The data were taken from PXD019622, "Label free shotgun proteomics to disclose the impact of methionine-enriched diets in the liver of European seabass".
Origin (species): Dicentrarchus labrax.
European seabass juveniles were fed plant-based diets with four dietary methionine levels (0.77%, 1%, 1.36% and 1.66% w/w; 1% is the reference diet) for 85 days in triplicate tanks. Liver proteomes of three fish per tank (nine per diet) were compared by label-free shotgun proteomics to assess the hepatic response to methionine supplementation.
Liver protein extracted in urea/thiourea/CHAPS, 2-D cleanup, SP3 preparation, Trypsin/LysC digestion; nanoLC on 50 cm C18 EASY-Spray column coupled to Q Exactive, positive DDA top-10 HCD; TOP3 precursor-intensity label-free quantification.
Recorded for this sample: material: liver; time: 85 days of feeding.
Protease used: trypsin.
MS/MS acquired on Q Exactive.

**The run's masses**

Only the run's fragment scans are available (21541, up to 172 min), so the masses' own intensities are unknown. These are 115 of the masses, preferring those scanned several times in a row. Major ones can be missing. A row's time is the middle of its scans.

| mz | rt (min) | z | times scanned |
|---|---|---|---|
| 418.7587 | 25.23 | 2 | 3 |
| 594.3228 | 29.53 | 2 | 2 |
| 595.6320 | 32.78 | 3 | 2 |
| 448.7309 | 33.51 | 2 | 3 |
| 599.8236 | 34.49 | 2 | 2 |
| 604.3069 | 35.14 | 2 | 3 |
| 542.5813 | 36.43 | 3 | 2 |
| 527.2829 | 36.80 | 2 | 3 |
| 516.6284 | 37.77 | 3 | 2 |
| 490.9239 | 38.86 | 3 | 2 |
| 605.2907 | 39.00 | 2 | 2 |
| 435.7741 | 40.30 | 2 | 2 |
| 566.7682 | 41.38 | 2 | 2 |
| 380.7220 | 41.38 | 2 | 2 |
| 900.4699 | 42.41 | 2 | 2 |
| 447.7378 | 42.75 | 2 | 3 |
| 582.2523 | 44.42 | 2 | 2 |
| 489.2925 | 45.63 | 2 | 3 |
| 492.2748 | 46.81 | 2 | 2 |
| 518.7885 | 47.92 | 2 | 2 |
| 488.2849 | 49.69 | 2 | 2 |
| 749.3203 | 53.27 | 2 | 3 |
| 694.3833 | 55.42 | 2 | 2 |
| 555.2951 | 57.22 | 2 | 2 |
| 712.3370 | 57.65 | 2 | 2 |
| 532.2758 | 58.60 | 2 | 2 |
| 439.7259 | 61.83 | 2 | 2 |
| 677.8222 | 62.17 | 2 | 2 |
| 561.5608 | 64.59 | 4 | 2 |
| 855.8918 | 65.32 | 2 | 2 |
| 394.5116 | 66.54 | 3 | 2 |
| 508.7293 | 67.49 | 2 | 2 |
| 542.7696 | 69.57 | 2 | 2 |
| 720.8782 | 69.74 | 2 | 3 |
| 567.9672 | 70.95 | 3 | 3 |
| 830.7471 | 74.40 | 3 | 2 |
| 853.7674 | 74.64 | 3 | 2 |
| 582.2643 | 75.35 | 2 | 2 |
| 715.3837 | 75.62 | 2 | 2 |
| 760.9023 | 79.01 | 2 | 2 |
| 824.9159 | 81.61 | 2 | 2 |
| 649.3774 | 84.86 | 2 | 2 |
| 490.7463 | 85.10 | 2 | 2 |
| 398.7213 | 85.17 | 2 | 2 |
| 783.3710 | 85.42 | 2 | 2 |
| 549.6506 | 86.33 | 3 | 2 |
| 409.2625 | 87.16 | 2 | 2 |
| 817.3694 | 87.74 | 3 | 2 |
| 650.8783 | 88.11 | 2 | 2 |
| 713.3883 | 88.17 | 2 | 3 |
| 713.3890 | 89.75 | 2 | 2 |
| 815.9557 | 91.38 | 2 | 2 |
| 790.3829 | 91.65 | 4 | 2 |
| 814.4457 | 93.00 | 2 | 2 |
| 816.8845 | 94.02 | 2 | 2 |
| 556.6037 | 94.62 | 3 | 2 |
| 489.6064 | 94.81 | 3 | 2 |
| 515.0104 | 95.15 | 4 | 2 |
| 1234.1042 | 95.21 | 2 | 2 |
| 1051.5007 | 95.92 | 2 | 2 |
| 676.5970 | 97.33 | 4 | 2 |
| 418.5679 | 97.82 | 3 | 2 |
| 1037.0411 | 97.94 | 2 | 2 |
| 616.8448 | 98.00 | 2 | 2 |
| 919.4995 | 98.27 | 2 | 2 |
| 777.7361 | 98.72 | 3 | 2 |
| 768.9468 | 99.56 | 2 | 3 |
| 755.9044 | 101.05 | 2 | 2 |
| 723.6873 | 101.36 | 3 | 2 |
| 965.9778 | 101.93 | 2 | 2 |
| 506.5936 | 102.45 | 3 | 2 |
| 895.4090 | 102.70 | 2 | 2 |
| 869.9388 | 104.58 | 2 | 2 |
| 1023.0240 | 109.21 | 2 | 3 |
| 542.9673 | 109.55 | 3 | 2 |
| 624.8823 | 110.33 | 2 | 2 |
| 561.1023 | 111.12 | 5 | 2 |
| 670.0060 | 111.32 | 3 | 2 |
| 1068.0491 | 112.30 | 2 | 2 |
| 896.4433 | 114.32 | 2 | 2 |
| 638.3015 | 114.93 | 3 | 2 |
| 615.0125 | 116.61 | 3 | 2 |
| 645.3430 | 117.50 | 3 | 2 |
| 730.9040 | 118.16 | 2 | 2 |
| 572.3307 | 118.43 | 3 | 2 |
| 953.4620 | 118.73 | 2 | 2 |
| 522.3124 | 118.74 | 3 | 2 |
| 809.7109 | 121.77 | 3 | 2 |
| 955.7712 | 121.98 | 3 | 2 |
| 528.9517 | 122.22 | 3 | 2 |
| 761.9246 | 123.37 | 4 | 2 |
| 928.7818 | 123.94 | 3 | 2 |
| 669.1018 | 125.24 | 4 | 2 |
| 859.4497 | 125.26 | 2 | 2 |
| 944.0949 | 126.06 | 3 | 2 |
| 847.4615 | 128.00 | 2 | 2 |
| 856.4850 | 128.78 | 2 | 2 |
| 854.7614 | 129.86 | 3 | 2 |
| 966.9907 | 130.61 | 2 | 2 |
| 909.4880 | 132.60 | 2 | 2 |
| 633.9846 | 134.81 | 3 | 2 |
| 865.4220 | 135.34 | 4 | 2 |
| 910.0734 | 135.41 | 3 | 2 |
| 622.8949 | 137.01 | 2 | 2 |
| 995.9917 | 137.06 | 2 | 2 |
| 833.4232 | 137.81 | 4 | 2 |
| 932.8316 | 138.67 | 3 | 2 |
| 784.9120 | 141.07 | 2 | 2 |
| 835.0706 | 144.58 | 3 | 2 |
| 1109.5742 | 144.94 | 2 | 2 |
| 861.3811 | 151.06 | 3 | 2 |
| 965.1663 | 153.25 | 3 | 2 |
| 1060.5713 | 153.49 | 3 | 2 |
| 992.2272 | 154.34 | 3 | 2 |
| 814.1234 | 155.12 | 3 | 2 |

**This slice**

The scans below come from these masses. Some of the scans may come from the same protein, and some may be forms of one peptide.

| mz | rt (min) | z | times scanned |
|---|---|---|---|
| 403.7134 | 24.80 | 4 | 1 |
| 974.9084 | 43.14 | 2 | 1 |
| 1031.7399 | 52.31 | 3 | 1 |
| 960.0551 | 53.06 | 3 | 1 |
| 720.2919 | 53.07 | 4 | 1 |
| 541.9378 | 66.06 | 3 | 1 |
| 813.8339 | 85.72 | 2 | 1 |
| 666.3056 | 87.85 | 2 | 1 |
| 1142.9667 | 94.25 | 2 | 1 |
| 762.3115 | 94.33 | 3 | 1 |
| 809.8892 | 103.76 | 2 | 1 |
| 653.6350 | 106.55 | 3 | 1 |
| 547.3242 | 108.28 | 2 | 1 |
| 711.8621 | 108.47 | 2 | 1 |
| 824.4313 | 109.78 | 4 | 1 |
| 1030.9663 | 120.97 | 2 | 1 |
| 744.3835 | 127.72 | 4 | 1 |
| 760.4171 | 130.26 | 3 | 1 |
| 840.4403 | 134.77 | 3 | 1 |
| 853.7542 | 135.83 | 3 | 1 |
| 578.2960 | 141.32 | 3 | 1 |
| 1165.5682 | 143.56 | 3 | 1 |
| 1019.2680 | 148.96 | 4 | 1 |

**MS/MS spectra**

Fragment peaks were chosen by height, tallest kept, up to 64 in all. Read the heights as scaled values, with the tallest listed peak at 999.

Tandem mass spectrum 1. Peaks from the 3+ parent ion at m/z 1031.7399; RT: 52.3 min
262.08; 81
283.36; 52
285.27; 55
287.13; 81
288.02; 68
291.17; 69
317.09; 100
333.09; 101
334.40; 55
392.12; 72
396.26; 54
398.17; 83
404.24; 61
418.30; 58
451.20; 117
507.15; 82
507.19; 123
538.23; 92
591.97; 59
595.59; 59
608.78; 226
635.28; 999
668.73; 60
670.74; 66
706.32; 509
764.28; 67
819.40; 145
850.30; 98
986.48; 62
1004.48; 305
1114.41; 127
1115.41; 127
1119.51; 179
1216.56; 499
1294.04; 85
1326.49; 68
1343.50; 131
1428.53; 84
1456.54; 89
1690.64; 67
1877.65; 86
Explained peaks: 291.17 y3 +GSK | 451.20 y4 +C[Carbamidomethyl] | 538.23 y5 +S | 635.28 y6 +P | 706.32 y7 +A | 819.40 y8 +I | 1004.48 y10 +GQ | 1119.51 y11 +N[Deamidated] | 1216.56 y12 +P | 608.78 y12^2 | 1294.04 y23^2 | 392.12 b4 | 507.15 b5 +D | 1114.41 b10 | 1456.54 b13 +PNM | 1877.65 b16 +C[Carbamidomethyl]TC[Carbamidomethyl] | 986.48 y10-18 | 317.09 b3-18 | 262.08 int(C[Carbamidomethyl]T) | 333.09 int(C[Carbamidomethyl]GD) | 398.17 int(PN[Deamidated]GQ) | 1115.41 b10 iso1
Rank 1: SSC[Carbamidomethyl]GDGFC[Carbamidomethyl]SRPNMC[Carbamidomethyl]TC[Carbamidomethyl]PN[Deamidated]GQIAPSC[Carbamidomethyl]GSK
Confidence in the match: fairly high, 90%
Source protein: Fibrillin-1 (fbn1, A0A8P4KN02)

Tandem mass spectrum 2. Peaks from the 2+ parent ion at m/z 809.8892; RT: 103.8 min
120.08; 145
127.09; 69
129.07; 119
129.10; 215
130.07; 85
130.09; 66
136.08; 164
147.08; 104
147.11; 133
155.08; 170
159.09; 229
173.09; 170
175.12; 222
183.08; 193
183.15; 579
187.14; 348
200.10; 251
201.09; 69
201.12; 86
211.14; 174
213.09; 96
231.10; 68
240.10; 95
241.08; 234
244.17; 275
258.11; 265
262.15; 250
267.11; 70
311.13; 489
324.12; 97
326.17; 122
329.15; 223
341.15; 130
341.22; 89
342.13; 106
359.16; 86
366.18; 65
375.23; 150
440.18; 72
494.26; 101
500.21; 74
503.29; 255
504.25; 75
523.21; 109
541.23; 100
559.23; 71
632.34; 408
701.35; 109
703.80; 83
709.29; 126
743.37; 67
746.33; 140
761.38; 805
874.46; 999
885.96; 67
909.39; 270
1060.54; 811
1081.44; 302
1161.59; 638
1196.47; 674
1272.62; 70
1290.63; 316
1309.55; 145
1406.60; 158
Explained peaks: 175.12 y1 +R | 262.15 y2 +S | 375.23 y3 +L | 503.29 y4 +Q | 632.34 y5 +E | 761.38 y6 +E | 874.46 y7 +L | 1060.54 y8 +W | 1161.59 y9 +T | 1290.63 y10 +E | 201.09 b2 +EA | 329.15 b3 +Q | 559.23 b5 +ET | 743.37 y6-18 | 1272.62 y10-18 | 183.08 b2-18 | 311.13 b3-18 | 440.18 b4-18 | 541.23 b5-18 | 173.09 a2 | 200.10 int(AQ) | 201.12 int(LS) | 213.09 int(ET-18) | 231.10 int(ET) | 240.10 int(QE-18) | 258.11 int(QE) | 341.15 int(QET-18) | 359.16 int(QET) | 159.09 imm. W
Rank 1: EAQETWLEEQLSR
Confidence in the match: high, 99%
Source protein: Serine/threonine-protein phosphatase CPPED1 (CPPED1, E6ZGN9)

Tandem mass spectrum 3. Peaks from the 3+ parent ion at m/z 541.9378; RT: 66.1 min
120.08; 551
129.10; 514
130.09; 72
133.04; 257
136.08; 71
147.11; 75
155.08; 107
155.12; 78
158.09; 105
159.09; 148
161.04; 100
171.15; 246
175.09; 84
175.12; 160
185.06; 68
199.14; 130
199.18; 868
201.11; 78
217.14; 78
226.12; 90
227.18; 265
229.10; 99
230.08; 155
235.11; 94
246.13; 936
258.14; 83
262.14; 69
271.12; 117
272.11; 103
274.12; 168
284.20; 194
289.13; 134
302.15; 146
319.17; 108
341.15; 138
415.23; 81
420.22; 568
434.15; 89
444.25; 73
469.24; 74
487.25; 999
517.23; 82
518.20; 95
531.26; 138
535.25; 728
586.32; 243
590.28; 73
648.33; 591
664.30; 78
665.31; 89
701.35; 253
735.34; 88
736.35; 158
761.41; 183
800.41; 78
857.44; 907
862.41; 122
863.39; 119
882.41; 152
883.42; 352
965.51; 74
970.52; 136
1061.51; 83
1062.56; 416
Explained peaks: 175.12 y1 +R | 319.17 y3 +SG | 420.22 y4 +T | 535.25 y5 +D | 648.33 y6 +L | 761.41 y7 +L | 965.51 y9 +GF | 1062.56 y10 +P | 274.12 b2 +C[Carbamidomethyl]I | 434.15 b3 +C[Carbamidomethyl] | 863.39 b7 | 158.09 y1-17 | 302.15 y3-17 | 517.23 y5-18 | 133.04 a1 | 246.13 a2 | 415.23 int(PGFL) | 120.08 imm. F
Rank 1: C[Carbamidomethyl]IC[Carbamidomethyl]KPGFLLDTSGR
Confidence in the match: high, 99%
Source protein: Fibrillin-1 (fbn1, A0A8P4KN02)
Further peaks fit a co-eluting peptide: ILGVDVPQDK/2 at m/z 542.31, with 147.11 y1 | 227.18 b2 | 262.14 y2 | 284.20 b3 | 487.25 y4 | 586.32 y5 | 701.35 y6 | 800.41 y7 | 857.44 y8 | 970.52 y9

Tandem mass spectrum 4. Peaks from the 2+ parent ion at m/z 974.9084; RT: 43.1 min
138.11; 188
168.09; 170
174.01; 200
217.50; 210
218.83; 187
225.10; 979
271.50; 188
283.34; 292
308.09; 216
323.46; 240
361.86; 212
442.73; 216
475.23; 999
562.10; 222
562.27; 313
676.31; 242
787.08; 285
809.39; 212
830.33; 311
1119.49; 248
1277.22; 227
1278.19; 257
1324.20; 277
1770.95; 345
Explained peaks: 475.23 y4 | 562.27 y5 +S | 676.31 y6 +N | 1119.49 y10 | 225.10 b2 +SH | 830.33 b7
Rank 1: SHC[Carbamidomethyl]C[Carbamidomethyl]ATLGEAWNSPC[Carbamidomethyl]AK
Confidence in the match: fairly high, 90%
Source protein: Fibrillin-1 (fbn1, A0A8P4KN02)

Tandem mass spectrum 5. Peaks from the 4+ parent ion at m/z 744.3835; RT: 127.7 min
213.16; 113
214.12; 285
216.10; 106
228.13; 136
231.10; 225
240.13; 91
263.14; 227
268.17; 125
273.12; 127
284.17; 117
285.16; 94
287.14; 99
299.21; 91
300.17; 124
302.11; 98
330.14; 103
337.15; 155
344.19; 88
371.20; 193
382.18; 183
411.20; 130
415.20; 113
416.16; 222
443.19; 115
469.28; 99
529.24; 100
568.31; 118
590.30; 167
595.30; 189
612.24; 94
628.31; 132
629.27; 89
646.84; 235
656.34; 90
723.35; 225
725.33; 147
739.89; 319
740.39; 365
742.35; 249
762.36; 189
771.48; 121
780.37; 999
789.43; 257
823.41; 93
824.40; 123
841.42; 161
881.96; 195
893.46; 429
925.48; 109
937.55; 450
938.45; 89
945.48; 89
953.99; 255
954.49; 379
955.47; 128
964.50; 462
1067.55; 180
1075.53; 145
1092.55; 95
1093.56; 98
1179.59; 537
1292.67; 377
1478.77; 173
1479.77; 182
Explained peaks: 284.17 y2 +HK | 371.20 y3 +S | 595.30 y5 +SH | 723.35 y7 +GA | 780.37 y8 +G | 893.46 y9 +L | 964.50 y10 +A | 1092.55 y11 +Q | 1179.59 y12 +S | 590.30 y12^2 | 1292.67 y13 +L | 646.84 y13^2 | 1478.77 y15 +SV | 739.89 y15^2 | 789.43 y16^2 +V | 881.96 y18^2 +GQ | 925.48 y19^2 +S | 953.99 y20^2 +G | 1067.55 y23^2 +GGL | 214.12 b3 +GGV | 443.19 b5 +ND | 629.27 b6 +W | 742.35 b7 +L | 841.42 b8 +V | 762.36 y8-18 | 382.18 y8-17^2 | 1075.53 y11-17 | 945.48 y20-17^2 | 612.24 b6-17 | 725.33 b7-17 | 823.41 b8-18 | 824.40 b8-17 | 415.20 a5 | 213.16 int(LV) | 216.10 int(SQ) | 228.13 int(QV) | 273.12 int(SGQ) | 285.16 int(GQV) | 287.14 int(SQA) | 300.17 int(WL) | 302.11 int(DW) | 330.14 int(GSGQ) | 416.16 int(NDW) | 529.24 int(NDWL) | 740.39 y15^2 iso1 | 954.49 y20^2 iso1 | 1093.56 y11 iso1 | 1479.77 y15 iso1
Rank 1: GGVNDWLVGGLGSGQVSVLSQALGGASHSHK
Confidence in the match: high, 99%
Source protein: NIF3-like protein 1 (nif3l1, A0A8C4DXX1)

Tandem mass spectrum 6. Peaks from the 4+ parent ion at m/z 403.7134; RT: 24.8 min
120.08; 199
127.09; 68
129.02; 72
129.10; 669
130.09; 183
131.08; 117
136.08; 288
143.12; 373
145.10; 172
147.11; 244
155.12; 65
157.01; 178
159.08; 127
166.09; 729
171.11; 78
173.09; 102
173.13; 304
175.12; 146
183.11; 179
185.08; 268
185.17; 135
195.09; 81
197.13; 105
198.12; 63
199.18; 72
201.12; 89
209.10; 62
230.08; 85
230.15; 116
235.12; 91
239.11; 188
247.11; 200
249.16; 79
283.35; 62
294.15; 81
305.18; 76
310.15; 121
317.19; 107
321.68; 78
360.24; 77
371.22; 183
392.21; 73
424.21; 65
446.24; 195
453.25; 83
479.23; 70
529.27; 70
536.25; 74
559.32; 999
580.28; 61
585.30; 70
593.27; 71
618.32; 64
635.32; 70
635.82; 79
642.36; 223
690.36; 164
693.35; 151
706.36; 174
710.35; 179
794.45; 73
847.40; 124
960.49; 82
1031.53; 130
Explained peaks: 147.11 y1 +K | 305.18 y3 +GT | 392.21 y4 +S | 710.35 y7 +GNF | 847.40 y8 +H | 424.21 y8^2 | 960.49 y9 +I | 1031.53 y10 +A | 635.32 y12^2 +TH | 173.09 b2 +AT | 129.10 y1-18 | 130.09 y1-17 | 230.15 y2-18 | 145.10 a2 | 120.08 imm. F | 635.82 y12^2 iso1
Rank 1: ATGITHAIHGNFSGTK
Confidence in the match: high, 99%
Source protein: Splicing factor 3B subunit 3 (sf3b3, A0A8C4EUA8)

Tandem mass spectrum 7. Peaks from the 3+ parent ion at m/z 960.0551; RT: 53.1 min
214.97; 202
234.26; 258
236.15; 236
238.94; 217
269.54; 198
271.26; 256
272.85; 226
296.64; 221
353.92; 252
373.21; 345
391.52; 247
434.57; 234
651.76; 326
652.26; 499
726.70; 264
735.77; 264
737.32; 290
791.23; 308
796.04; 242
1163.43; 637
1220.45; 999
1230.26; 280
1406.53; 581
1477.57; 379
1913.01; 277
Explained peaks: 373.21 y3 +PEK | 1163.43 y9 | 1220.45 y10 +G | 1406.53 y11 +W | 1477.57 y12 +A | 651.76 b11^2 | 791.23 int(PEC[Carbamidomethyl]DEC[Carbamidomethyl]) | 652.26 b11^2 iso1
Rank 1: HRVDAC[Carbamidomethyl]C[Carbamidomethyl]C[Carbamidomethyl]SVGVAWGPEC[Carbamidomethyl]DEC[Carbamidomethyl]PEK
Confidence in the match: fairly high, 90%
Source protein: Fibrillin-1 (fbn1, A0A8P4KN02)

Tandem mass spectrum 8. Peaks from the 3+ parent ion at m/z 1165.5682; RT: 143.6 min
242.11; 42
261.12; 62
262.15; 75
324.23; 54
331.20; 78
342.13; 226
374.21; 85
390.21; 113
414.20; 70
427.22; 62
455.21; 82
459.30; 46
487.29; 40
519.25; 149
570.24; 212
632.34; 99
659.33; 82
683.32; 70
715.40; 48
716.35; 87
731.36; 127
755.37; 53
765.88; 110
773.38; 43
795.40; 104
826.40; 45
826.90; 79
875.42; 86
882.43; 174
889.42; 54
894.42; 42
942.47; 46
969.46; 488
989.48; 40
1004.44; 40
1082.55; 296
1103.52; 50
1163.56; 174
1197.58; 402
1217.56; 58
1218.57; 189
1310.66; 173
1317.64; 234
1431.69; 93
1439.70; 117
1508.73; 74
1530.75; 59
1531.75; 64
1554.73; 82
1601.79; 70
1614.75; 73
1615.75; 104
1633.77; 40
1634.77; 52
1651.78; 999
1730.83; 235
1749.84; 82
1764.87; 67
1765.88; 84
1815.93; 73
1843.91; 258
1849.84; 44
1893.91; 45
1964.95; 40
Explained peaks: 262.15 y2 +SR | 390.21 y3 +Q | 519.25 y4 +E | 632.34 y5 +I | 795.40 y6 +Y | 882.43 y7 +S | 969.46 y8 +S | 1082.55 y9 +I | 1197.58 y10 +D | 1310.66 y11 +I | 1439.70 y12 +E | 1554.73 y13 +D | 1651.78 y14 +P | 826.40 y14^2 | 1764.87 y15 +L | 1893.91 y16 +E | 1964.95 y17 +A | 942.47 b8 | 1218.57 b10 +FE | 1317.64 b11 +V | 659.33 b11^2 | 1431.69 b12 +N | 716.35 b12^2 | 1530.75 b13 +V | 765.88 b13^2 | 1601.79 b14 +A | 1730.83 b15 +E | 1843.91 b16 +L | 1633.77 y14-18 | 1634.77 y14-17 | 1815.93 a16 | 342.13 int(PDE) | 414.20 int(NVAE) | 455.21 int(ELPD) | 570.24 int(PDEID) | 683.32 int(PDEIDI) | 826.90 y14^2 iso1 | 1531.75 b13 iso1 | 1765.88 y15 iso1
Rank 1: TLNDVQDRFEVNVAELPDEIDISSYIEQSR
Confidence in the match: high, 99%
Source protein: a variant or close relative of RNA helicase (LOC127354345, A0A8C4INA4)

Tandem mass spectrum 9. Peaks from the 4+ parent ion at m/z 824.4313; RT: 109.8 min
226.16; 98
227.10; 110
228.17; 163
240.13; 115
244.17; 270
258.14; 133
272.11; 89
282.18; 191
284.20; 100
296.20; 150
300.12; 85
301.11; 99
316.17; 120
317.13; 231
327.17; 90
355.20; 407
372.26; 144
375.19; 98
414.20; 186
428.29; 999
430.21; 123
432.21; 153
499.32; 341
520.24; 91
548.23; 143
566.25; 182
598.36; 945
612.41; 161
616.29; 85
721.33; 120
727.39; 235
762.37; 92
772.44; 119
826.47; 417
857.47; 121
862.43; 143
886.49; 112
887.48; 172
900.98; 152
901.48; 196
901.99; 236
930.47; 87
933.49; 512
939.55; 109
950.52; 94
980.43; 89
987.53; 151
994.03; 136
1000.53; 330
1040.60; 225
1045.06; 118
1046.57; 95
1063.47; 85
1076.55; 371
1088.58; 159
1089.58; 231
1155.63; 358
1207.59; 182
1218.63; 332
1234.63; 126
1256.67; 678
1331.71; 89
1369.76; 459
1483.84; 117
Explained peaks: 244.17 y2 +PK | 372.26 y3 +K | 598.36 y5 +PE | 727.39 y6 +E | 826.47 y7 +V | 939.55 y8 +I | 1040.60 y9 +T | 1155.63 y10 +D | 1256.67 y11 +T | 1369.76 y12 +I | 857.47 y16^2 | 900.98 y17^2 +S | 950.52 y18^2 +V | 994.03 y19^2 +S | 228.17 b2 +KV | 1076.55 b12 | 1207.59 b13 +M | 226.16 y2-18 | 355.20 y6-18^2 | 930.47 b10-18 | 227.10 int(EP) | 240.13 int(EK-18) | 258.14 int(EK) | 316.17 int(PAF) | 375.19 int(TSVS) | 430.21 int(PAFGG) | 901.48 y17^2 iso1 | 901.99 y17^2 iso2
Rank 1: KVPAFGGFGSAGMTSVSSGSIITDTIVEPEKPK
Confidence in the match: high, 99%
Source protein: Coatomer subunit delta (arcn1b, A0A8C4DWD4)

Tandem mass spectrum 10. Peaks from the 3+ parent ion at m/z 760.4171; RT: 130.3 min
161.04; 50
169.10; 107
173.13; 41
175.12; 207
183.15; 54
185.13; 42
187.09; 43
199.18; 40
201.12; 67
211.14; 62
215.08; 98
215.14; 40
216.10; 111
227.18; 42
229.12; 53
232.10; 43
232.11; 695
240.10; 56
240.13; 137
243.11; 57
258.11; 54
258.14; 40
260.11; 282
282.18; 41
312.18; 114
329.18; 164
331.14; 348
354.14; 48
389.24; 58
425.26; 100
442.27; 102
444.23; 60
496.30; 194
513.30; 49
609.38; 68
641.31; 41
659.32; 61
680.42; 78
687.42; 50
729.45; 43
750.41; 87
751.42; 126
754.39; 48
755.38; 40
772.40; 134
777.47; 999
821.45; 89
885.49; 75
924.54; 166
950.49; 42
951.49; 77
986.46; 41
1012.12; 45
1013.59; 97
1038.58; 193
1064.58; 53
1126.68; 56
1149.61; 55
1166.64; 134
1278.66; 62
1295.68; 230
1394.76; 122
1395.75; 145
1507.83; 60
Explained peaks: 175.12 y1 +R | 312.18 y2 +H | 425.26 y3 +I | 496.30 y4 +A | 609.38 y5 +I | 680.42 y6 +A | 777.47 y7 +P | 389.24 y7^2 | 924.54 y8 +F | 1038.58 y9 +N | 1166.64 y10 +Q | 1295.68 y11 +E | 1394.76 y12 +V | 1507.83 y13 +L | 260.11 b2 +C[Carbamidomethyl]V | 331.14 b3 +A | 444.23 b4 +L | 659.32 b6 +SQ | 772.40 b7 +L | 885.49 b8 +L | 1149.61 y10-17 | 1278.66 y11-17 | 641.31 b6-18 | 754.39 b7-18 | 755.38 b7-17 | 232.11 a2 | 169.10 int(PA) | 173.13 int(LS-28) | 185.13 int(AL) | 199.18 int(LL-28) | 201.12 int(LS) | 216.10 int(SQ) | 227.18 int(LL) | 229.12 int(VE) | 240.10 int(EQ-18) | 243.11 int(QN) | 258.11 int(EQ) | 282.18 int(PAI) | 329.18 int(LSQ) | 442.27 int(LSQL) | 1395.75 y12 iso1
Rank 1: C[Carbamidomethyl]VALSQLLVEQNFPAIAIHR
Confidence in the match: high, 99%
Source protein: RNA helicase (LOC127354345, A0A8C4INA4)

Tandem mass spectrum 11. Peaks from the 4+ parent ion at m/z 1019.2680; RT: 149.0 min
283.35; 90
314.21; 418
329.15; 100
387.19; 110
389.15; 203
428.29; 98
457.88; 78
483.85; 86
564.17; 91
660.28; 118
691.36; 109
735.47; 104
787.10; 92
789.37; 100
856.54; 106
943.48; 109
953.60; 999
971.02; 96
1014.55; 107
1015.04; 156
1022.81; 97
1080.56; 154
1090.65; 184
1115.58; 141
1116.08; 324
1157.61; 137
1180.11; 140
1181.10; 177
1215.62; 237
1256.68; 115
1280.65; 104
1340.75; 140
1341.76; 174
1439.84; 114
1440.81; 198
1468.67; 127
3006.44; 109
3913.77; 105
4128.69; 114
Explained peaks: 856.54 y7 | 953.60 y8 +P | 1090.65 y9 +H | 1340.75 y11 +SY | 1439.84 y12 +V | 971.02 y16^2 | 1014.55 y17^2 +S | 1115.58 y19^2 +AM | 1180.11 y20^2 +E | 1215.62 y21^2 +A | 314.21 b3 +TVL | 1157.61 b11 | 1256.68 b12 +V | 329.15 int(QEA) | 387.19 int(TDAV) | 389.15 int(MQE) | 1116.08 y19^2 iso1 | 1341.76 y11 iso1
Rank 1: TVLLTNDLTDAVMQEAEAMSC[Carbamidomethyl]DLIVSYHPPLFRPVK
Confidence in the match: fairly high, 90%
Source protein: NIF3-like protein 1 (nif3l1, A0A8C4DXX1)

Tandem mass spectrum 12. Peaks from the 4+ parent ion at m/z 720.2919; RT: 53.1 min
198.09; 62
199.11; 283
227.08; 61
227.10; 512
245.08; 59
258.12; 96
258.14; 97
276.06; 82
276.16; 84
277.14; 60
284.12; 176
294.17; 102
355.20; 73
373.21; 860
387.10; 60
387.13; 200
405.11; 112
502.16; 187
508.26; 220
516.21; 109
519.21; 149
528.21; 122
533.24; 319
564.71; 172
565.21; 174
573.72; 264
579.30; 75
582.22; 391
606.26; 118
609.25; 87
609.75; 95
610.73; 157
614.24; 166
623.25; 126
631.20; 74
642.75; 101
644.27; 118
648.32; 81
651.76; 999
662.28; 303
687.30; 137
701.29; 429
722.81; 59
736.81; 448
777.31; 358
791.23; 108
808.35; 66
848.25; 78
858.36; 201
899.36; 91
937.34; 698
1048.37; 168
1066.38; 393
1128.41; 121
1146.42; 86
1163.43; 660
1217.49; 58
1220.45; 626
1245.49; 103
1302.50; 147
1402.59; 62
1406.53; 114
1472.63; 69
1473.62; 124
The same neutral mass as scan 7, at another charge and at about the same time. Recurring here: that scan's b11^2, y3, y9, y10 and y11.
Explained peaks: 276.16 y2 +EK | 373.21 y3 +P | 533.24 y4 +C[Carbamidomethyl] | 662.28 y5 +E | 777.31 y6 +D | 937.34 y7 +C[Carbamidomethyl] | 1066.38 y8 +E | 1163.43 y9 +P | 582.22 y9^2 | 1220.45 y10 +G | 610.73 y10^2 | 1406.53 y11 +W | 294.17 b2 +HR | 508.26 b4 +VD | 579.30 b5 +A | 899.36 b7 +C[Carbamidomethyl]C[Carbamidomethyl] | 1146.42 b9 +C[Carbamidomethyl]S | 573.72 b9^2 | 1245.49 b10 +V | 623.25 b10^2 | 1302.50 b11 +G | 651.76 b11^2 | 701.29 b12^2 +V | 736.81 b13^2 +A | 858.36 b15^2 +WG | 258.14 y2-18 | 355.20 y3-18 | 516.21 y4-17 | 644.27 y5-18 | 1048.37 y8-18 | 277.14 b2-17 | 1128.41 b9-18 | 564.71 b9-18^2 | 614.24 b10-18^2 | 642.75 b11-18^2 | 1217.49 a10 | 199.11 int(PE-28) | 227.10 int(PE) | 245.08 int(DE) | 258.12 int(AW) | 276.06 int(C[Carbamidomethyl]D) | 284.12 int(GPE) | 387.10 int(EC[Carbamidomethyl]D-18) | 387.13 int(PEC[Carbamidomethyl]) | 405.11 int(EC[Carbamidomethyl]D) | 502.16 int(PEC[Carbamidomethyl]D) | 631.20 int(PEC[Carbamidomethyl]DE) | 791.23 int(PEC[Carbamidomethyl]DEC[Carbamidomethyl]) | 565.21 b9-18^2 iso1
Rank 1: HRVDAC[Carbamidomethyl]C[Carbamidomethyl]C[Carbamidomethyl]SVGVAWGPEC[Carbamidomethyl]DEC[Carbamidomethyl]PEK
Confidence in the match: high, 99%
Source protein: Fibrillin-1 (fbn1, A0A8P4KN02)

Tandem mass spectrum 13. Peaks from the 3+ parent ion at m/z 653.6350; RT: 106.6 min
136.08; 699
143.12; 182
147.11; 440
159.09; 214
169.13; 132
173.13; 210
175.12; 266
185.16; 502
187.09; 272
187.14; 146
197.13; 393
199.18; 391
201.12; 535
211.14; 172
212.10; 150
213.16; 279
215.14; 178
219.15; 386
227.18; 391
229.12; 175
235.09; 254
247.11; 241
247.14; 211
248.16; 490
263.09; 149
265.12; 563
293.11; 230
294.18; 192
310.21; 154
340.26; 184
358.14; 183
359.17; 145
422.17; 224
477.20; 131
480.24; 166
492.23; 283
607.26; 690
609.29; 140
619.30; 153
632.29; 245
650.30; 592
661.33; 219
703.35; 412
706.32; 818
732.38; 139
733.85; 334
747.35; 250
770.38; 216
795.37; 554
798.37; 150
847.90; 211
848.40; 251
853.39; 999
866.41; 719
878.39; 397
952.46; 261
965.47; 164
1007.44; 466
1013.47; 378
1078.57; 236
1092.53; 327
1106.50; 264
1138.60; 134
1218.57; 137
Explained peaks: 147.11 y1 +K | 248.16 y2 +T | 492.23 y4 +DE | 607.26 y5 +D | 706.32 y6 +V | 853.39 y7 +F | 952.46 y8 +V | 650.30 b5 | 747.35 b6 +P | 878.39 b7 +M | 1007.44 b8 +E | 1106.50 b9 +V | 632.29 b5-18 | 358.14 int(PME) | 477.20 int(FVDD) | 703.35 int(PMEVFV)
Rank 1: KFMQDPMEVFVDDETK
Confidence in the match: high, 99%
Source protein: RNA helicase (LOC127354345, A0A8C4INA4)

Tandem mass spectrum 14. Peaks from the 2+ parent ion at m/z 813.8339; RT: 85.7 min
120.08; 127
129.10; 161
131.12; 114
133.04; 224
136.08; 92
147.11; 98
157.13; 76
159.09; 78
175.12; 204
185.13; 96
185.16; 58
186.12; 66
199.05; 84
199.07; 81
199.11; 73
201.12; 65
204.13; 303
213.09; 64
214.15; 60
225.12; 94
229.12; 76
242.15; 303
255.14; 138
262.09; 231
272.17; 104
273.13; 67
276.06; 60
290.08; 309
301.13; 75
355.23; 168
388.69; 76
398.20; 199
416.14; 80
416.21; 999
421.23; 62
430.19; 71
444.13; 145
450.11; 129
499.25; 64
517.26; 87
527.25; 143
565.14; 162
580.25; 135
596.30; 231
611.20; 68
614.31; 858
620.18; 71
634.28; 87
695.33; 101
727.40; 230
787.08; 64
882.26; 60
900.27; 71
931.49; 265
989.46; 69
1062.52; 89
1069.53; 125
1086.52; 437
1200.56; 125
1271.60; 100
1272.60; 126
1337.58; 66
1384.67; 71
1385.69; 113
Explained peaks: 147.11 y1 +K | 204.13 y2 +G | 416.21 y4 +PD | 517.26 y5 +T | 614.31 y6 +P | 727.40 y7 +I | 931.49 y9 +GF | 1062.52 y10 +M | 1337.58 y12 +C[Carbamidomethyl]D | 290.08 b2 +C[Carbamidomethyl]E | 450.11 b3 +C[Carbamidomethyl] | 565.14 b4 +D | 900.27 b7 +MGF | 129.10 y1-18 | 186.12 y2-18 | 398.20 y4-18 | 499.25 y5-18 | 596.30 y6-18 | 882.26 b7-18 | 133.04 a1 | 262.09 a2 | 199.11 int(PT) | 213.09 int(PD) | 276.06 int(C[Carbamidomethyl]D) | 120.08 imm. F
Rank 1: C[Carbamidomethyl]EC[Carbamidomethyl]DMGFIPTPDGK
Confidence in the match: high, 99%
Source protein: Fibrillin-1 (fbn1, A0A8P4KN02)

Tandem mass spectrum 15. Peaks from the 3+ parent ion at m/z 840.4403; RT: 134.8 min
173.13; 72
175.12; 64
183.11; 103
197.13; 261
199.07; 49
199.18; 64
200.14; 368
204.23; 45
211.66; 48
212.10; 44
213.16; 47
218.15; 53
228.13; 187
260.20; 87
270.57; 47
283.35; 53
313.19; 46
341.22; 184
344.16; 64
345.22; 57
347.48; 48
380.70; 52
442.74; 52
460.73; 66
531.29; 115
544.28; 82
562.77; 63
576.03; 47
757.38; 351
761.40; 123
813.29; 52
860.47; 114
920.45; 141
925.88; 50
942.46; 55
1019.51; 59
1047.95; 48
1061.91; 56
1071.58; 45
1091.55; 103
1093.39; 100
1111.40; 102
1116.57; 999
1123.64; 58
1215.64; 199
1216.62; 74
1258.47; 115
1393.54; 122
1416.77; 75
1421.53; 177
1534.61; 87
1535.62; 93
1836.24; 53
Explained peaks: 175.12 y1 +R | 345.22 y3 +GL | 531.29 y5 +GE | 757.38 y7 +PE | 920.45 y8 +Y | 460.73 y8^2 | 1019.51 y9 +V | 1116.57 y10 +P | 1215.64 y11 +V | 228.13 b2 +NL | 341.22 b3 +L | 200.14 a2 | 197.13 int(VP)
Rank 1: NLLSDTPYTVTVVPVYPEGEGLR
Confidence in the match: fairly high, 90%
Source protein: Collagen alpha-1(XII) chain (COL12A1, A0A8C4ID54)

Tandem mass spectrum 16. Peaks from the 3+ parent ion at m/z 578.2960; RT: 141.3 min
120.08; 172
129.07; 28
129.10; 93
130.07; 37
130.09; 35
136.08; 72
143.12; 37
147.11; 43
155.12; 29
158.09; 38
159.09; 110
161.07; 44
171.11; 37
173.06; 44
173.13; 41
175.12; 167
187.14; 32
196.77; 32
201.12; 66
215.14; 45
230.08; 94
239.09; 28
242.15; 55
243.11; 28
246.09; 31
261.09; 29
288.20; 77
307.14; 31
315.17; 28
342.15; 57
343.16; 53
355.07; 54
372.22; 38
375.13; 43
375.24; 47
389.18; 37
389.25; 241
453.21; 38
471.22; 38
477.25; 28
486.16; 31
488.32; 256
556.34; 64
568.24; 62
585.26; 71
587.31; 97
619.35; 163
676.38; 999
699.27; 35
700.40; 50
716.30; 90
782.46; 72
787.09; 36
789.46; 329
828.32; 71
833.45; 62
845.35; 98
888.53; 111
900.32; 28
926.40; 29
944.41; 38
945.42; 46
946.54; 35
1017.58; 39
Explained peaks: 175.12 y1 +R | 288.20 y2 +L | 389.25 y3 +T | 488.32 y4 +V | 619.35 y5 +M | 676.38 y6 +G | 789.46 y7 +L | 888.53 y8 +V | 1017.58 y9 +E | 173.06 b2 +DG | 230.08 b3 +G | 343.16 b4 +L | 471.22 b5 +Q | 585.26 b6 +N | 716.30 b7 +M | 845.35 b8 +E | 944.41 b9 +V | 158.09 y1-17 | 372.22 y3-17 | 453.21 b5-18 | 568.24 b6-17 | 699.27 b7-17 | 828.32 b8-17 | 926.40 b9-18 | 315.17 a4 | 143.12 int(GL-28) | 171.11 int(GL) | 173.13 int(VT-28) | 187.14 int(TL-28) | 201.12 int(VT) | 215.14 int(TL) | 242.15 int(LQ) | 243.11 int(QN) | 246.09 int(NM) | 261.09 int(ME) | 375.13 int(NME) | 389.18 int(GMVT) | 945.42 b9 iso1
Rank 1: DGGLQNMEVLGMVTLR
Confidence in the match: high, 99%
Source protein: Coatomer subunit delta (arcn1b, A0A8C4DWD4)

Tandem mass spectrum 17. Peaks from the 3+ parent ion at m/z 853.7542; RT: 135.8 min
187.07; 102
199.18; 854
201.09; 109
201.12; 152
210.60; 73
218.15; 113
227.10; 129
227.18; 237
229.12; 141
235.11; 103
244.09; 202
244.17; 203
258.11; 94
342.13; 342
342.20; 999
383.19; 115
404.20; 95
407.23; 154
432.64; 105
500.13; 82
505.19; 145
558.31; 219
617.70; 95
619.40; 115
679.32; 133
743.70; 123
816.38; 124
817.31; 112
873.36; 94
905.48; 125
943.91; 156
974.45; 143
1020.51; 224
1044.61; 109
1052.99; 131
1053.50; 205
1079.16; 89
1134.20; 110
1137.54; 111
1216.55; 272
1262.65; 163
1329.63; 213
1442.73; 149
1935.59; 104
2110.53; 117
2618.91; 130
Explained peaks: 244.17 y2 +PK | 404.20 y3 +C[Carbamidomethyl] | 679.32 y5 +FQ | 816.38 y6 +H | 974.45 y8 +AS | 1216.55 y10 +NQ | 1329.63 y11 +L | 1442.73 y12 +L | 1052.99 y18^2 | 227.18 b2 +LI | 342.20 b3 +D | 199.18 a2 | 201.12 int(ID-28) | 227.10 int(PE) | 229.12 int(ID) | 342.13 int(PED) | 505.19 int(PEDY) | 1053.50 y18^2 iso1
Rank 1: LIDLPEDYSALLNQASHFQC[Carbamidomethyl]PK
Confidence in the match: high, 99%
Source protein: E3 ubiquitin-protein ligase (ubr1, A0A8C4GMN2)

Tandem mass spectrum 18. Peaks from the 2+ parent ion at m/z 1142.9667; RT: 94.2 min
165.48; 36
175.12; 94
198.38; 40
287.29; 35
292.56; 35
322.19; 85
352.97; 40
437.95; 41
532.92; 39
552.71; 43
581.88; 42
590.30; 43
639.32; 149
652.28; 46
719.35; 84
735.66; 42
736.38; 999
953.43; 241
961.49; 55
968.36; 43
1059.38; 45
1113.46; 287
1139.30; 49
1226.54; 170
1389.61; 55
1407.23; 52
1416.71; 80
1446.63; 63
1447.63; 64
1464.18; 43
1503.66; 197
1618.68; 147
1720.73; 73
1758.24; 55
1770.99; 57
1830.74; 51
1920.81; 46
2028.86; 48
Explained peaks: 175.12 y1 +R | 322.19 y2 +F | 639.32 y5 +PGY | 736.38 y6 +P | 953.43 y8 +GC[Carbamidomethyl] | 1113.46 y9 +C[Carbamidomethyl] | 1226.54 y10 +L | 1389.61 y11 +Y | 1446.63 y12 +G | 1503.66 y13 +G | 1618.68 y14 +D | 1920.81 y17 +SNT | 1059.38 b10 | 719.35 y6-17 | 1447.63 y12 iso1
Rank 1: FGC[Carbamidomethyl]SNTDGGYLC[Carbamidomethyl]GC[Carbamidomethyl]PPGYFR
Confidence in the match: high, 99%
Source protein: Fibrillin-1 (fbn1, A0A8P4KN02)

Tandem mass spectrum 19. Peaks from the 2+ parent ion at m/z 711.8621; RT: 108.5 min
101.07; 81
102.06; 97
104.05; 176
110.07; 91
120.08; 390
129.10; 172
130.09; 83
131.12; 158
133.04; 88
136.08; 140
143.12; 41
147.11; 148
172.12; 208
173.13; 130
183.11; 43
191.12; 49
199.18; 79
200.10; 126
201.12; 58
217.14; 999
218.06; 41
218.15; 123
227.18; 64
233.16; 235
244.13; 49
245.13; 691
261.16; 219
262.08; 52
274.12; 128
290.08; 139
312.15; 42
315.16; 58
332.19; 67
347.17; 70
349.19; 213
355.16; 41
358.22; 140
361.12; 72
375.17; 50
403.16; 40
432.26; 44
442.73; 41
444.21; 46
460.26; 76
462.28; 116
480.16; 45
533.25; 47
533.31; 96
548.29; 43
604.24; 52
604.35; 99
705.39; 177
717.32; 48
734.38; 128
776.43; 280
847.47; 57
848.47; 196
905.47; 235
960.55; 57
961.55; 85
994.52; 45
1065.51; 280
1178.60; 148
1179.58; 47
Explained peaks: 147.11 y1 +K | 218.15 y2 +A | 349.19 y3 +M | 462.28 y4 +I | 533.31 y5 +A | 604.35 y6 +A | 705.39 y7 +T | 776.43 y8 +A | 905.47 y9 +E | 1065.51 y10 +C[Carbamidomethyl] | 533.25 y10^2 | 1178.60 y11 +L | 245.13 b2 +ML | 358.22 b3 +L | 129.10 y1-18 | 130.09 y1-17 | 201.12 y2-17 | 217.14 a2 | 199.18 int(LL-28) | 227.18 int(LL) | 244.13 int(ATA) | 262.08 int(C[Carbamidomethyl]E-28) | 274.12 int(LC[Carbamidomethyl]) | 290.08 int(C[Carbamidomethyl]E) | 315.16 int(ATAA) | 361.12 int(C[Carbamidomethyl]EA) | 403.16 int(LC[Carbamidomethyl]E) | 102.06 imm. E | 104.05 imm. M | 133.04 imm. C(cam)
Rank 1: MLLC[Carbamidomethyl]EATAAIMAK
Confidence in the match: high, 99%
Source protein: Arginine--tRNA ligase, cytoplasmic (rars1, A0A8C4GW49)
Further peaks fit a co-eluting peptide: IFAQIISVC[Carbamidomethyl]VAAK/2 at m/z 710.40, with 261.16 b2 | 332.19 b3 | 460.26 b4 | 548.29 y5 | 734.38 y7 | 847.47 y8 | 960.55 y9

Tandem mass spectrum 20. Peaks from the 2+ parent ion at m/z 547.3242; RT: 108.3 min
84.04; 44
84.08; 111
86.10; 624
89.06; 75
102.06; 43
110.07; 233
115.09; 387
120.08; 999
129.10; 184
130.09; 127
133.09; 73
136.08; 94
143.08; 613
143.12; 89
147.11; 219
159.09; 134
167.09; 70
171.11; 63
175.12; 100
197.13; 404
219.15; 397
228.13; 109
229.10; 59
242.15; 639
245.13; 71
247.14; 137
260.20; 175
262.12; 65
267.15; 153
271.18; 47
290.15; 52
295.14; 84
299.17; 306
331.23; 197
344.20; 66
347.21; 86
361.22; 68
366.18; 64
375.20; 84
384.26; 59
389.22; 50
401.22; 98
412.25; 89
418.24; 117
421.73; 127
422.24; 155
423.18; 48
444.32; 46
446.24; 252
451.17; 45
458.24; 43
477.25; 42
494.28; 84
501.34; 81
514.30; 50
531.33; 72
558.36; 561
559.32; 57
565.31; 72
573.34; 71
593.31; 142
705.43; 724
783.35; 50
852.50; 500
Explained peaks: 147.11 y1 +K | 260.20 y2 +I | 331.23 y3 +A | 444.32 y4 +L | 501.34 y5 +G | 558.36 y6 +G | 705.43 y7 +F | 852.50 y8 +F | 143.08 b2 +AA | 242.15 b3 +V | 389.22 b4 +F | 593.31 b6 +FG | 129.10 y1-18 | 130.09 y1-17 | 115.09 a2 | 361.22 a4 | 565.31 a6 | 143.12 int(AV-28) | 171.11 int(AV) | 219.15 int(VF-28) | 228.13 int(GGL) | 247.14 int(VF) | 262.12 int(FGG) | 267.15 int(FF-28) | 295.14 int(FF) | 299.17 int(GGLA) | 375.20 int(FGGL) | 84.08 imm. K-17 | 86.10 imm. L/I | 120.08 imm. F
Rank 1: AAVFFGGLAIK
Confidence in the match: high, 99%
Source protein: a variant or close relative of RNA helicase (LOC127354345, A0A8C4INA4)

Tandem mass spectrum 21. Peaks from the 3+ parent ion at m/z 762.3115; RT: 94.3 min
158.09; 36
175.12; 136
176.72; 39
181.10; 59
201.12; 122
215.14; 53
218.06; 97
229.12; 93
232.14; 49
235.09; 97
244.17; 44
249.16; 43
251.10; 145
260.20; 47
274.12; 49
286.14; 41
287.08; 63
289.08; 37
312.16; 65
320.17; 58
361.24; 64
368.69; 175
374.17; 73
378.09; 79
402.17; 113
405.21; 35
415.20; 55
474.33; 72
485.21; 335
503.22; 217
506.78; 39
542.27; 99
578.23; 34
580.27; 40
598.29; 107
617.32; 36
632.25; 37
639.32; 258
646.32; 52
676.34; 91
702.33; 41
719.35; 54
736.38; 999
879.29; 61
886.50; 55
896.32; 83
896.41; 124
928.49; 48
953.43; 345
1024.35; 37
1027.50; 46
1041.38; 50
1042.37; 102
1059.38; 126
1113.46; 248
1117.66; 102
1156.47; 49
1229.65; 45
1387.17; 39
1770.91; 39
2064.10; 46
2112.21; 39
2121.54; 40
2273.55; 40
The same neutral mass as scan 18, in a different charge state and at about the same time. Recurring here: that scan's b10, y1, y5, y6, y8 and y9.
Explained peaks: 175.12 y1 +R | 542.27 y4 +GYF | 639.32 y5 +P | 320.17 y5^2 | 736.38 y6 +P | 368.69 y6^2 | 896.41 y7 +C[Carbamidomethyl] | 953.43 y8 +G | 1113.46 y9 +C[Carbamidomethyl] | 896.32 b9 | 1059.38 b10 +Y | 158.09 y1-17 | 719.35 y6-17 | 879.29 b9-17 | 1041.38 b10-18 | 1042.37 b10-17 | 218.06 int(GC[Carbamidomethyl]) | 274.12 int(LC[Carbamidomethyl]) | 378.09 int(C[Carbamidomethyl]GC[Carbamidomethyl]) | 415.20 int(PPGY)
Rank 1: FGC[Carbamidomethyl]SNTDGGYLC[Carbamidomethyl]GC[Carbamidomethyl]PPGYFR
Confidence in the match: fairly high, 90%
Source protein: Fibrillin-1 (fbn1, A0A8P4KN02)

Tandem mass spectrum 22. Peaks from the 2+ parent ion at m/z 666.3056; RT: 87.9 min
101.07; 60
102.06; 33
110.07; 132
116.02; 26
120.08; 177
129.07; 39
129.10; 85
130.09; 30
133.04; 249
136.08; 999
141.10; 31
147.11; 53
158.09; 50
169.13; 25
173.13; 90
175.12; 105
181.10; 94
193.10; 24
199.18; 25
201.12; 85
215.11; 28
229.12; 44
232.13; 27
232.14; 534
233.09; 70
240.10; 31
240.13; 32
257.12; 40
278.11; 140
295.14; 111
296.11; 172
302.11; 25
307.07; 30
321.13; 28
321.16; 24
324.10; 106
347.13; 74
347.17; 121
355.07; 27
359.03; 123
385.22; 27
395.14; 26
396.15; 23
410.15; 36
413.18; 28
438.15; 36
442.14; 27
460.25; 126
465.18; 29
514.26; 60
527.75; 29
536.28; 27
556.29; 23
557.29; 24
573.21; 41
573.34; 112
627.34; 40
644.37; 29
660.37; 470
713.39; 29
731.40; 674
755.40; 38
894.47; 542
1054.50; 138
Explained peaks: 175.12 y1 +R | 232.14 y2 +G | 347.17 y3 +N[Deamidated] | 460.25 y4 +L | 573.34 y5 +L | 660.37 y6 +S | 731.40 y7 +A | 894.47 y8 +Y | 1054.50 y9 +C[Carbamidomethyl] | 527.75 y9^2 | 278.11 b3 +GGY | 438.15 b4 +C[Carbamidomethyl] | 158.09 y1-17 | 215.11 y2-17 | 713.39 y7-18 | 410.15 a4 | 173.13 int(SL-28) | 201.12 int(SL) | 229.12 int(LN[Deamidated]) | 296.11 int(YC[Carbamidomethyl]-28) | 324.10 int(YC[Carbamidomethyl]) | 395.14 int(C[Carbamidomethyl]YA) | 133.04 imm. C(cam) | 136.08 imm. Y
Rank 1: GGYC[Carbamidomethyl]YASLLN[Deamidated]GR
Confidence in the match: high, 99%
Source protein: Fibrillin-1 (fbn1, A0A8P4KN02)

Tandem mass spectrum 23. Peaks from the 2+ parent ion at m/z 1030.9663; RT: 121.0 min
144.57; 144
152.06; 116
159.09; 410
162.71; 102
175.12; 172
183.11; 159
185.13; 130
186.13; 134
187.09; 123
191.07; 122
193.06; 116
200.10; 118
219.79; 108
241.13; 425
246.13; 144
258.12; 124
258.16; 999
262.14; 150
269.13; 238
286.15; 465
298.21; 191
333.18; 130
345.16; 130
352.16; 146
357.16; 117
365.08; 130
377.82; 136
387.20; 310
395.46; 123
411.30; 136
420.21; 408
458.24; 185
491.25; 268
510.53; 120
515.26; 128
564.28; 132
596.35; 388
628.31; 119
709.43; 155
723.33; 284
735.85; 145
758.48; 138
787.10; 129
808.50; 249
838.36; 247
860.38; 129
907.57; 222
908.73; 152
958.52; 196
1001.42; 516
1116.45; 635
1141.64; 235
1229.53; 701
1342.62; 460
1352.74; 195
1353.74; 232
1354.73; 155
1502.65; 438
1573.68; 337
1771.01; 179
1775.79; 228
Explained peaks: 262.14 y2 +DK | 333.18 y3 +A | 420.21 y4 +S | 491.25 y5 +A | 723.33 y7 +TM | 838.36 y8 +D | 1001.42 y9 +Y | 1116.45 y10 +D | 1229.53 y11 +L | 1342.62 y12 +L | 1502.65 y13 +C[Carbamidomethyl] | 1573.68 y14 +A | 1775.79 y16 +TT | 286.15 b2 +WV | 387.20 b3 +T | 258.16 a2 | 345.16 int(AC[Carbamidomethyl]L) | 458.24 int(AC[Carbamidomethyl]LL) | 159.09 imm. W
Rank 1: WVTTAC[Carbamidomethyl]LLDYDTMASADK
Confidence in the match: high, 99%
Source protein: Splicing factor 3B subunit 3 (sf3b3, A0A8C4EUA8)

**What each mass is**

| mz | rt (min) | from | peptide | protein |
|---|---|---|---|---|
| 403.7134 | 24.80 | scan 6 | ATGITHAIHGNFSGTK | sf3b3 |
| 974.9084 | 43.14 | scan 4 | SHC[Carbamidomethyl]C[Carbamidomethyl]ATLGEAWNSPC[Carbamidomethyl]AK | fbn1 |
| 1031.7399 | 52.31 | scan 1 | SSC[Carbamidomethyl]GDGFC[Carbamidomethyl]SRPNMC[Carbamidomethyl]TC[Carbamidomethyl]PN[Deamidated]GQIAPSC[Carbamidomethyl]GSK | fbn1 |
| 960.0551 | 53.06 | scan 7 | HRVDAC[Carbamidomethyl]C[Carbamidomethyl]C[Carbamidomethyl]SVGVAWGPEC[Carbamidomethyl]DEC[Carbamidomethyl]PEK | fbn1 |
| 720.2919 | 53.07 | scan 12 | HRVDAC[Carbamidomethyl]C[Carbamidomethyl]C[Carbamidomethyl]SVGVAWGPEC[Carbamidomethyl]DEC[Carbamidomethyl]PEK | fbn1 |
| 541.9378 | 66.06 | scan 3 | C[Carbamidomethyl]IC[Carbamidomethyl]KPGFLLDTSGR | fbn1 |
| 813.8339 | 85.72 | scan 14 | C[Carbamidomethyl]EC[Carbamidomethyl]DMGFIPTPDGK | fbn1 |
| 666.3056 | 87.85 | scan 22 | GGYC[Carbamidomethyl]YASLLN[Deamidated]GR | fbn1 |
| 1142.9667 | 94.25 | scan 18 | FGC[Carbamidomethyl]SNTDGGYLC[Carbamidomethyl]GC[Carbamidomethyl]PPGYFR | fbn1 |
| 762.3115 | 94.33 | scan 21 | FGC[Carbamidomethyl]SNTDGGYLC[Carbamidomethyl]GC[Carbamidomethyl]PPGYFR | fbn1 |
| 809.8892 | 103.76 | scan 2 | EAQETWLEEQLSR | CPPED1 |
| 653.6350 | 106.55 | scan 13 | KFMQDPMEVFVDDETK | RNA helicase (A0A8C4INA4) |
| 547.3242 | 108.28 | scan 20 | AAVFFGGLAIK | a variant or close relative of RNA helicase (A0A8C4INA4) |
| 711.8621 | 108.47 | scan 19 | MLLC[Carbamidomethyl]EATAAIMAK | rars1 |
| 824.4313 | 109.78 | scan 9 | KVPAFGGFGSAGMTSVSSGSIITDTIVEPEKPK | arcn1b |
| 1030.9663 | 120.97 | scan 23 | WVTTAC[Carbamidomethyl]LLDYDTMASADK | sf3b3 |
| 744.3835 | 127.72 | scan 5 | GGVNDWLVGGLGSGQVSVLSQALGGASHSHK | nif3l1 |
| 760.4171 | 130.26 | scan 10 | C[Carbamidomethyl]VALSQLLVEQNFPAIAIHR | RNA helicase (A0A8C4INA4) |
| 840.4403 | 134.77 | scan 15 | NLLSDTPYTVTVVPVYPEGEGLR | COL12A1 |
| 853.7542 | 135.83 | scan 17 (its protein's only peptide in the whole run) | LIDLPEDYSALLNQASHFQC[Carbamidomethyl]PK | ubr1 (rests on one peptide) |
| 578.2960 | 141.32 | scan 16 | DGGLQNMEVLGMVTLR | arcn1b |
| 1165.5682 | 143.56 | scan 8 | TLNDVQDRFEVNVAELPDEIDISSYIEQSR | a variant or close relative of RNA helicase (A0A8C4INA4) |
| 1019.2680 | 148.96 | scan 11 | TVLLTNDLTDAVMQEAEAMSC[Carbamidomethyl]DLIVSYHPPLFRPVK | nif3l1 |

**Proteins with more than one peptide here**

- Scans 1, 3, 4, 7, 12, 14, 18, 21 and 22: 7 peptides of Fibrillin-1 (fbn1, A0A8P4KN02). These scans cover residues 96-123, 342-353, 634-647, 911-927, 1013-1036, 1467-1480 and 2700-2719 of its 2914 residues.
- Scans 5 and 11: 2 peptides of NIF3-like protein 1 (nif3l1, A0A8C4DXX1). These scans cover residues 125-160 and 194-224 of its 433 residues.
- Scans 6 and 23: 2 peptides of Splicing factor 3B subunit 3 (sf3b3, A0A8C4EUA8). These scans cover residues 11-26 and 1032-1049 of its 1217 residues.
- Scans 8, 10, 13 and 20: 4 peptides of RNA helicase (LOC127354345, A0A8C4INA4) or of its close relatives.
- Scans 9 and 16: 2 peptides of Coatomer subunit delta (arcn1b, A0A8C4DWD4). These scans cover residues 202-234 and 311-326 of its 533 residues.